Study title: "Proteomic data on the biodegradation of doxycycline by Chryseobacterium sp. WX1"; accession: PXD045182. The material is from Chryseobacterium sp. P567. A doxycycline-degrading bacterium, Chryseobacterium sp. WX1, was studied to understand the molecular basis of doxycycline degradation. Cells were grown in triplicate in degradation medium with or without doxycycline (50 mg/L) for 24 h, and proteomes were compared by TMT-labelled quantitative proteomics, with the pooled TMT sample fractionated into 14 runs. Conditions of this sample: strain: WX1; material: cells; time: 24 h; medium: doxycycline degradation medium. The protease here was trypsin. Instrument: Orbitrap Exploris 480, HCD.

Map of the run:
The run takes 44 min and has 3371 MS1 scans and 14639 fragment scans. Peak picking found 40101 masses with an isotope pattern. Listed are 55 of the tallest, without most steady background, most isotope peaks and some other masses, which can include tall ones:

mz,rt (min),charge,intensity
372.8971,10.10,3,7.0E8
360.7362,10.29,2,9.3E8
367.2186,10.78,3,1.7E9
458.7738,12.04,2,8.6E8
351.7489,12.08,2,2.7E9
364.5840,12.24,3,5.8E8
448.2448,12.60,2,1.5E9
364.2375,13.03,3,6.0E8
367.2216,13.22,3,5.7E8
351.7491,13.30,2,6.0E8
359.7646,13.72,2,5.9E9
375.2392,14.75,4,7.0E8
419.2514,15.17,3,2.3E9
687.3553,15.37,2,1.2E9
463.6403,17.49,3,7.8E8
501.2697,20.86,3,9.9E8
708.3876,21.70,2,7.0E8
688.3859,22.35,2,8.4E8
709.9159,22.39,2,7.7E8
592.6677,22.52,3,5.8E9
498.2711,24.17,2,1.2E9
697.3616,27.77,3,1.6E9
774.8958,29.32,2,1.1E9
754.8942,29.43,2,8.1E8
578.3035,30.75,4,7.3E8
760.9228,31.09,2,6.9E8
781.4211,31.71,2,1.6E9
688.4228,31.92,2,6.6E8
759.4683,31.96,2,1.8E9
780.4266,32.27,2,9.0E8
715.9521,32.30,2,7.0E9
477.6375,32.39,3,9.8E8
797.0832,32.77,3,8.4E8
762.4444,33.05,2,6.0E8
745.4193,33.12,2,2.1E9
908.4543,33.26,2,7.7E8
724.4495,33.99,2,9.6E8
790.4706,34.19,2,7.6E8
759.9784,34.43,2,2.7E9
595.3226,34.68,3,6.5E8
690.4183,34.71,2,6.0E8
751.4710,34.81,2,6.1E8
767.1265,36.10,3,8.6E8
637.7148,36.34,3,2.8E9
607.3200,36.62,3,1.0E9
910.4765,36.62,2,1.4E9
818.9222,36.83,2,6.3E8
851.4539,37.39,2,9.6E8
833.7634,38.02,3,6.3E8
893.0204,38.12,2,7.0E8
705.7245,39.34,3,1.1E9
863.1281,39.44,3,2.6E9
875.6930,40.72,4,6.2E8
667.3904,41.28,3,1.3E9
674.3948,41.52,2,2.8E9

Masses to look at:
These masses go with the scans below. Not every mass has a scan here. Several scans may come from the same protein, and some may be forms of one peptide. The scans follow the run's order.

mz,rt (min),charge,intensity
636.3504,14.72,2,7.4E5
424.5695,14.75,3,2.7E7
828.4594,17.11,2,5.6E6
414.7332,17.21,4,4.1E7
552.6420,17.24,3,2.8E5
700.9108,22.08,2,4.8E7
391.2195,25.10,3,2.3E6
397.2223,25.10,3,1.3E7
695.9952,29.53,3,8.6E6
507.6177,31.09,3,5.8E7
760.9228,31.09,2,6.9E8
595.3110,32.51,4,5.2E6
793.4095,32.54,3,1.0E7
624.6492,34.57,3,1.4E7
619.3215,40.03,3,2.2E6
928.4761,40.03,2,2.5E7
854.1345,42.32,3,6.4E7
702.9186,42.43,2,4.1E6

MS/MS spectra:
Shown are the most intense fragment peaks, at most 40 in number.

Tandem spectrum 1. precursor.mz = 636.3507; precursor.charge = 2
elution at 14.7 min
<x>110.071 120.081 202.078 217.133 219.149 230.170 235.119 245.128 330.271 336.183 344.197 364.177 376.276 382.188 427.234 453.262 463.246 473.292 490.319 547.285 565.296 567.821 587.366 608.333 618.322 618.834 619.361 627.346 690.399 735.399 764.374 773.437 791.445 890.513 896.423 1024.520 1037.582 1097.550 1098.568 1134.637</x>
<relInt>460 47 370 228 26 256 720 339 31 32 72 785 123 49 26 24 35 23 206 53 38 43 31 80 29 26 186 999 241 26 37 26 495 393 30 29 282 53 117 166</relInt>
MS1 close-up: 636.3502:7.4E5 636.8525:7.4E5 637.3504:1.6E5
Suggested sequence: HPFVTAENK(+229.16)
Chance of being right: 0.99
Protein: Fumarate hydratase class II (fumC, A0A411DP64, Chryseobacterium indologenes)
Fragment assignments: 376.276: y1; 490.319: y2; 619.361: y3; 690.399: y4; 791.445: y5; 890.513: y6; 1037.582: y7; 1134.637: y8; 567.821: y8++; 235.119: b2; 382.188: b3; 896.423: b8; 473.292: y2-NH3; 773.437: y5-H2O; 364.177: b3-H2O; 463.246: b4-H2O; 764.374: b7-H2O; 627.346: parent-H2O++; 217.133: int(PF-CO); 245.128: int(PF); 344.197: int(PFV); 110.071: imm. H; 120.081: imm. F; 230.170: whole tag

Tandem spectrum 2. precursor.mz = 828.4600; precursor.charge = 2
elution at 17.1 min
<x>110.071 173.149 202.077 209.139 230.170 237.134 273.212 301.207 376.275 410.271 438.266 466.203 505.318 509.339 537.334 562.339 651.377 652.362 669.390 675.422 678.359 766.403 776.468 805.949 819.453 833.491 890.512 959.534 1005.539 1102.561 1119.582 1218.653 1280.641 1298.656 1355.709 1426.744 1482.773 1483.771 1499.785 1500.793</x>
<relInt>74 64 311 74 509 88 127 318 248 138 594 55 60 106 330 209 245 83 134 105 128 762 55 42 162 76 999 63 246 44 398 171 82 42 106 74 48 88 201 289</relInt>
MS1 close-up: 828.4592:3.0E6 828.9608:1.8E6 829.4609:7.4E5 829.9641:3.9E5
Suggested sequence: (+229.16)-AHVNN(+0.98)GGTLGEK(+229.16)
Chance of being right: 0.99
Protein: Fumarate hydratase class II (fumC, A0A411DP64, Chryseobacterium indologenes)
Fragment assignments: 376.275: y1; 505.318: y2; 562.339: y3; 675.422: y4; 776.468: y5; 833.491: y6; 890.512: y7; 1005.539: y8; 1119.582: y9; 1218.653: y10; 1355.709: y11; 678.359: y11++; 301.207: b1; 438.266: b2; 537.334: b3; 651.377: b4; 766.403: b5; 1280.641: b11; 1102.561: y9-NH3; 273.212: a1; 410.271: a2; 509.339: a3; 819.453: parent-H2O++; 209.139: int(HV-CO); 237.134: int(HV); 466.203: int(HVNN(+0.98)); 110.071: imm. H; 230.170: whole tag

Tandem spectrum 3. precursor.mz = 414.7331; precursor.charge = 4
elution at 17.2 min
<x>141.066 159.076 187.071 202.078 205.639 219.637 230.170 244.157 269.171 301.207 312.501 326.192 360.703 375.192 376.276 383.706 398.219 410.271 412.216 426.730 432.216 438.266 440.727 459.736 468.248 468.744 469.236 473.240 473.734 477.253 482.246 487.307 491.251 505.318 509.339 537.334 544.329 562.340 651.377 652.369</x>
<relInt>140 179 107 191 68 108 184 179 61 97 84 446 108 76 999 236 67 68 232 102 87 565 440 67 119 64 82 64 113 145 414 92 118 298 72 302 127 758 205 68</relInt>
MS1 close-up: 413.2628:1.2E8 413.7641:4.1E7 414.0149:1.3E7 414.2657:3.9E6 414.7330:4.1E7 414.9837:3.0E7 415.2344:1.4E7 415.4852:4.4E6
The same neutral mass as scan 2, in a different charge state and at about the same time. The peaks in common include scan 2's b1, b2, b3, b4, y1, y2 and y3.
Suggested sequence: (+229.16)-AHVNN(+0.98)GGTLGEK(+229.16)
Chance of being right: 0.98
Protein: Fumarate hydratase class II (fumC, A0A411DP64, Chryseobacterium indologenes)
Fragment assignments: 376.276: y1; 505.318: y2; 562.340: y3; 301.207: b1; 438.266: b2; 219.637: b2++; 537.334: b3; 269.171: b3++; 651.377: b4; 326.192: b4++; 383.706: b5++; 412.216: b6++; 440.727: b7++; 491.251: b8++; 487.307: y2-H2O; 244.157: y2-H2O++; 544.329: y3-H2O; 375.192: b5-NH3++; 432.216: b7-NH3++; 482.246: b8-H2O++; 410.271: a2; 509.339: a3; 141.066: int(GT-H2O); 159.076: int(GT); 187.071: int(GE); 230.170: whole tag

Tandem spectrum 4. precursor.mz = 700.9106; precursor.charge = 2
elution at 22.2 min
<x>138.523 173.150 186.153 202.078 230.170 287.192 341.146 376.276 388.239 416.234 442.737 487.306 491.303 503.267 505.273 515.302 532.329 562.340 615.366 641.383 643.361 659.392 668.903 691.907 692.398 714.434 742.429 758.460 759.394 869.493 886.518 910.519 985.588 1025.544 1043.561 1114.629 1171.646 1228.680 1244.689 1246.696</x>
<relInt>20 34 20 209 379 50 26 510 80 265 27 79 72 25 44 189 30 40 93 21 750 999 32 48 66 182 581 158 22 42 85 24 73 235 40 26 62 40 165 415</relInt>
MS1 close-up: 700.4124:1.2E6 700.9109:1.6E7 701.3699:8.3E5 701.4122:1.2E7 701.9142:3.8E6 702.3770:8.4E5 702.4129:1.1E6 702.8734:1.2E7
Suggested sequence: (+229.16)-GEVQVPADK(+229.16)
Chance of being right: 0.99
Protein: Fumarate hydratase class II (fumC, A0A411DP64, Chryseobacterium indologenes)
Fragment assignments: 376.276: y1; 491.303: y2; 562.340: y3; 659.392: y4; 758.460: y5; 886.518: y6; 985.588: y7; 1114.629: y8; 287.192: b1; 416.234: b2; 515.302: b3; 643.361: b4; 742.429: b5; 910.519: b7; 1025.544: b8; 641.383: y4-H2O; 869.493: y6-NH3; 388.239: a2; 487.306: a3; 615.366: a4; 714.434: a5; 691.907: parent-H2O++; 692.398: parent-NH3++; 230.170: whole tag

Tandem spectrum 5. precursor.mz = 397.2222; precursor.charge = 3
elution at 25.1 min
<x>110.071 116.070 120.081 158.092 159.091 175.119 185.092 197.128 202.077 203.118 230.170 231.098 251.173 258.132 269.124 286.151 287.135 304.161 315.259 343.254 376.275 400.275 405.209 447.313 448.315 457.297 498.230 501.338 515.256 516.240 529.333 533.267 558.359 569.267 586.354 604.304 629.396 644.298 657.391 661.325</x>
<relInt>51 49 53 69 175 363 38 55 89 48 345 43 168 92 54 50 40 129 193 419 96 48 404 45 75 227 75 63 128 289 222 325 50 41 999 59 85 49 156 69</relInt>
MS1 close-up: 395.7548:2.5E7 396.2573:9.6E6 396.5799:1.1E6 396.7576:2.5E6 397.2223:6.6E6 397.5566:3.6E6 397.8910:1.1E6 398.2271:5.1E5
Suggested sequence: (+229.16)-LWGAQTER
Chance of being right: 0.99
Protein: Fumarate hydratase class II (fumC, A0A411DP64, Chryseobacterium indologenes)
Fragment assignments: 175.119: y1; 304.161: y2; 405.209: y3; 533.267: y4; 604.304: y5; 661.325: y6; 343.254: b1; 529.333: b2; 586.354: b3; 657.391: b4; 158.092: y1-NH3; 286.151: y2-H2O; 287.135: y2-NH3; 515.256: y4-H2O; 516.240: y4-NH3; 258.132: y4-H2O++; 644.298: y6-NH3; 315.259: a1; 501.338: a2; 558.359: a3; 629.396: a4; 231.098: int(TE); 159.091: imm. W; 230.170: whole tag

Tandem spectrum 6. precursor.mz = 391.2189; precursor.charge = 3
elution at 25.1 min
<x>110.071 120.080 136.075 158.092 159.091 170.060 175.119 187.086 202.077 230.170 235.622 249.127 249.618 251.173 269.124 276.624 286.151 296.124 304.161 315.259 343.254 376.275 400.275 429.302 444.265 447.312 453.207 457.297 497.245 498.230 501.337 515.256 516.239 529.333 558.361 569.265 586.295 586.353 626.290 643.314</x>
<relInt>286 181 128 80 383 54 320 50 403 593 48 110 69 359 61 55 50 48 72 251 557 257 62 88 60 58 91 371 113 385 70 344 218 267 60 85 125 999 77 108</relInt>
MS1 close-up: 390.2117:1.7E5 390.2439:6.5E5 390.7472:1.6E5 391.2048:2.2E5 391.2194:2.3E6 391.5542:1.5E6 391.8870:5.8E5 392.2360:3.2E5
Against scan 5, the neutral mass is about 18.01 Da lighter. Shared peaks include that scan's b1, b2, b3, y1 and y2. Shifted by that mass: that scan's y4 to 515.256, y5 to 586.295, y6 to 643.314.
Suggested sequence: (+229.16)-LWGAQT(-18.01)ER
Chance of being right: 0.60
Next best: (+229.16)-LWGAQTE(-18.01)R [0.30]
The fragments leave the site open.
Protein: Fumarate hydratase class II (fumC, A0A411DP64, Chryseobacterium indologenes)
Fragment assignments (best match): 175.119: y1; 304.161: y2; 515.256: y4; 586.295: y5; 643.314: y6; 343.254: b1; 529.333: b2; 586.353: b3; 158.092: y1-NH3; 286.151: y2-H2O; 497.245: y4-H2O; 498.230: y4-NH3; 249.127: y4-H2O++; 249.618: y4-NH3++; 569.265: y5-NH3; 626.290: y6-NH3; 315.259: a1; 501.337: a2; 558.361: a3; 159.091: imm. W; 230.170: whole tag

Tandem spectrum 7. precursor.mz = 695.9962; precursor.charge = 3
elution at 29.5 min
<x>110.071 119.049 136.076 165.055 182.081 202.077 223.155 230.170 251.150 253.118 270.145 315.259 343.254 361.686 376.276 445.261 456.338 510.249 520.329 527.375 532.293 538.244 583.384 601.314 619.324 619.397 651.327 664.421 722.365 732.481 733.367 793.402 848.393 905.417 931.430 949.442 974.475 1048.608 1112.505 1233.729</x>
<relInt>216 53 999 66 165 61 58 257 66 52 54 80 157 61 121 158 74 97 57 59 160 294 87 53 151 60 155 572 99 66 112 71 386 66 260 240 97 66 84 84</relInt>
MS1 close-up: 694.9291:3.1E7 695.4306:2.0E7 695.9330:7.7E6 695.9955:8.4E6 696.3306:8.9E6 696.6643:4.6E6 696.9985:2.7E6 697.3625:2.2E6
Suggested sequence: (+229.16)-SQSSNDTYPTAMHIAAY
Chance of being right: 0.99
Protein: Fumarate hydratase class II (fumC, A0A411DP64, Chryseobacterium indologenes)
Fragment assignments: 182.081: y1; 253.118: y2; 974.475: y9; 445.261: b2; 532.293: b3; 619.324: b4; 733.367: b5; 848.393: b6; 949.442: b7; 1112.505: b8; 601.314: b4-H2O; 931.430: b7-H2O; 223.155: int(HI-CO); 251.150: int(HI); 270.145: int(PTA); 538.244: int(PTAMH); 651.327: int(PTAMHI); 110.071: imm. H; 136.076: imm. Y; 230.170: whole tag

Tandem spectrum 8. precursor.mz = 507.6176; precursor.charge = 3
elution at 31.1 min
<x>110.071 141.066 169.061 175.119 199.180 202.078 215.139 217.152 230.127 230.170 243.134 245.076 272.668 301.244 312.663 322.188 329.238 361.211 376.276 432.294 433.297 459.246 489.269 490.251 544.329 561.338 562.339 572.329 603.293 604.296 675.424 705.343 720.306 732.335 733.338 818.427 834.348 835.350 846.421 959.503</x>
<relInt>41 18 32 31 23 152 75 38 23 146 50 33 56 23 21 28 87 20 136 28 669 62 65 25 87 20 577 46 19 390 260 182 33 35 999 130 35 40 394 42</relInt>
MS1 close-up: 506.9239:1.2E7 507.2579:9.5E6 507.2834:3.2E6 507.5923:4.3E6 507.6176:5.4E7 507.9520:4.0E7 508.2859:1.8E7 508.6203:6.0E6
Suggested sequence: (+229.16)-VC(+57.02)DEILEGK(+229.16)
Chance of being right: 0.99
Protein: Fumarate hydratase class II (fumC, A0A411DP64, Chryseobacterium indologenes)
Fragment assignments: 376.276: y1; 433.297: y2; 217.152: y2++; 562.339: y3; 675.424: y4; 329.238: b1; 489.269: b2; 604.296: b3; 733.338: b4; 846.421: b5; 959.503: b6; 544.329: y3-H2O; 272.668: y3-H2O++; 301.244: a1; 705.343: a4; 818.427: a5; 215.139: int(EI-CO); 243.134: int(EI); 245.076: int(DE); 230.170: whole tag

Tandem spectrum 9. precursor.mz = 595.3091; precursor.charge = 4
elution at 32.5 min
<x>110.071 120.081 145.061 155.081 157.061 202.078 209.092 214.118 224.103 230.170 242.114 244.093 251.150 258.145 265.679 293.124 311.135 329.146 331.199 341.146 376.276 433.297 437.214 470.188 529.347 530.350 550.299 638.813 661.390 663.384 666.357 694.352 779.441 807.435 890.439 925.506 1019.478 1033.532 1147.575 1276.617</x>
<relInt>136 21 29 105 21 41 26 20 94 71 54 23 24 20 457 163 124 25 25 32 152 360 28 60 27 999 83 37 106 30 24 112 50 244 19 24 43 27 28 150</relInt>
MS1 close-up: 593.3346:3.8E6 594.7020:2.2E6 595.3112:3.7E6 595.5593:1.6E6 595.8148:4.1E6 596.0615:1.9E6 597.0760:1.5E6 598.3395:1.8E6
Suggested sequence: SGIGEIHIPENEPGSSIMPGK(+229.16)
Chance of being right: 0.99
Protein: Fumarate hydratase class II (fumC, A0A411DP64, Chryseobacterium indologenes)
Fragment assignments: 376.276: y1; 433.297: y2; 530.350: y3; 265.679: y3++; 661.390: y4; 331.199: y4++; 145.061: b2; 258.145: b3; 694.352: b7; 807.435: b8; 1033.532: b10; 1147.575: b11; 1276.617: b12; 638.813: b12++; 666.357: a7; 779.441: a8; 155.081: int(PG); 224.103: int(PGS-H2O); 242.114: int(PGS); 244.093: int(EN); 251.150: int(IH); 329.146: int(PGSS); 341.146: int(PEN); 437.214: int(GEIH); 470.188: int(PENE); 110.071: imm. H; 230.170: whole tag

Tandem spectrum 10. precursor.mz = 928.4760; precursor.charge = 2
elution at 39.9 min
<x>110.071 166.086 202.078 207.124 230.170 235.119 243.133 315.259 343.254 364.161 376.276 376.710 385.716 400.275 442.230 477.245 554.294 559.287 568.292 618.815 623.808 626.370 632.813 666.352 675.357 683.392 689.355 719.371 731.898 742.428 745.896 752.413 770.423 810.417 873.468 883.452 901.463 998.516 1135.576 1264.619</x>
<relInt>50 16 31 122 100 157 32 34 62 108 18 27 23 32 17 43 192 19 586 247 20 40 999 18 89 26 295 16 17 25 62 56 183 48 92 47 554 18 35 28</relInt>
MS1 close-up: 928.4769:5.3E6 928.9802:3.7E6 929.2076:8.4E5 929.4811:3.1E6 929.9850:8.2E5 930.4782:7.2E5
Suggested sequence: (+229.16)-IGPEGSMPHEIIEAF
Chance of being right: 0.99
Protein: Fumarate hydratase class II (fumC, A0A411DP64, Chryseobacterium indologenes)
Fragment assignments: 166.086: y1; 343.254: b1; 400.275: b2; 626.370: b4; 683.392: b5; 770.423: b6; 901.463: b7; 998.516: b8; 1135.576: b9; 568.292: b9++; 1264.619: b10; 632.813: b10++; 689.355: b11++; 745.896: b12++; 810.417: b13++; 752.413: b6-H2O; 883.452: b7-H2O; 559.287: b9-H2O++; 623.808: b10-H2O++; 315.259: a1; 742.428: a6; 873.468: a7; 207.124: int(PH-CO); 235.119: int(PH); 243.133: int(EI); 364.161: int(PHE); 477.245: int(PHEI); 719.371: int(PHEIIE); 110.071: imm. H; 230.170: whole tag

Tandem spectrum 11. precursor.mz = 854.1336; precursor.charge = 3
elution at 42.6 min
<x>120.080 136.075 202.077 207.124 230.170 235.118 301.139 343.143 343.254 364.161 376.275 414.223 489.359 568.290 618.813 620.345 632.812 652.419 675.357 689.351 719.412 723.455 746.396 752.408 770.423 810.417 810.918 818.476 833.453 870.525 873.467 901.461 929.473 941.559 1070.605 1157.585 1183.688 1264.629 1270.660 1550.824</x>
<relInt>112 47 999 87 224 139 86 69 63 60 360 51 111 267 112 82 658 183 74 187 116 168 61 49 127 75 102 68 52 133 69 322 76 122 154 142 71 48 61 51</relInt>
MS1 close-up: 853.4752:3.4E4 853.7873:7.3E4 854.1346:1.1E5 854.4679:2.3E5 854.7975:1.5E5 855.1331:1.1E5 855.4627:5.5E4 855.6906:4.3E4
Against scan 10, this peptide measures about 704.44 Da heavier. The peaks in common include that scan's b1, b6, b7, b9++, b10++, b11++ and b13++. Moved by the same mass: scan 10's y1 to 870.525 (y5 here).
Suggested sequence: (+229.16)-IGPEGSMPHEIIEAFAYLK(+229.16)
Chance of being right: 0.99
Protein: Fumarate hydratase class II (fumC, A0A411DP64, Chryseobacterium indologenes)
Fragment assignments: 376.275: y1; 489.359: y2; 652.419: y3; 723.455: y4; 870.525: y5; 941.559: y6; 1070.605: y7; 1183.688: y8; 343.254: b1; 770.423: b6; 901.461: b7; 568.290: b9++; 632.812: b10++; 689.351: b11++; 810.417: b13++; 752.408: b6-H2O; 873.467: a7; 207.124: int(PH-CO); 235.118: int(PH); 364.161: int(PHE); 120.080: imm. F; 136.075: imm. Y; 230.170: whole tag; 810.918: b13++ M+1

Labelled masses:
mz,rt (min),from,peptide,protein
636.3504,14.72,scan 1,HPFVTAENK(+229.16),fumC
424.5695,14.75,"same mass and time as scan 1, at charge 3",HPFVTAENK(+229.16),fumC
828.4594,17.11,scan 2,(+229.16)-AHVNN(+0.98)GGTLGEK(+229.16),fumC
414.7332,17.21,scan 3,(+229.16)-AHVNN(+0.98)GGTLGEK(+229.16),fumC
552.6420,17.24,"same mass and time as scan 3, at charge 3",(+229.16)-AHVNN(+0.98)GGTLGEK(+229.16),fumC
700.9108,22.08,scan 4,(+229.16)-GEVQVPADK(+229.16),fumC
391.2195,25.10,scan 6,(+229.16)-LWGAQT(-18.01)ER (site uncertain),fumC
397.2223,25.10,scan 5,(+229.16)-LWGAQTER,fumC
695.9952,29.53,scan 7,(+229.16)-SQSSNDTYPTAMHIAAY,fumC
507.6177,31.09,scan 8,(+229.16)-VC(+57.02)DEILEGK(+229.16),fumC
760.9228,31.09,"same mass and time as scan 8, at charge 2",(+229.16)-VC(+57.02)DEILEGK(+229.16),fumC
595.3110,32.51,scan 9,SGIGEIHIPENEPGSSIMPGK(+229.16),fumC
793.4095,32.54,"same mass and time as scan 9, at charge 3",SGIGEIHIPENEPGSSIMPGK(+229.16),fumC
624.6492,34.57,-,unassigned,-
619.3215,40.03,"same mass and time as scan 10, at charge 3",(+229.16)-IGPEGSMPHEIIEAF,fumC
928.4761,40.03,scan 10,(+229.16)-IGPEGSMPHEIIEAF,fumC
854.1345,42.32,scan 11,(+229.16)-IGPEGSMPHEIIEAFAYLK(+229.16),fumC
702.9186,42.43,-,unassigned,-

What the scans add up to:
- Scans 1, 2, 3, 4, 5, 6, 7, 8, 9, 10 and 11: 9 peptides of Fumarate hydratase class II (fumC, A0A411DP64, Chryseobacterium indologenes). These scans cover residues 11-27, 34-52, 76-84, 114-125, 137-153, 256-264 and 304-324 of its 464 residues.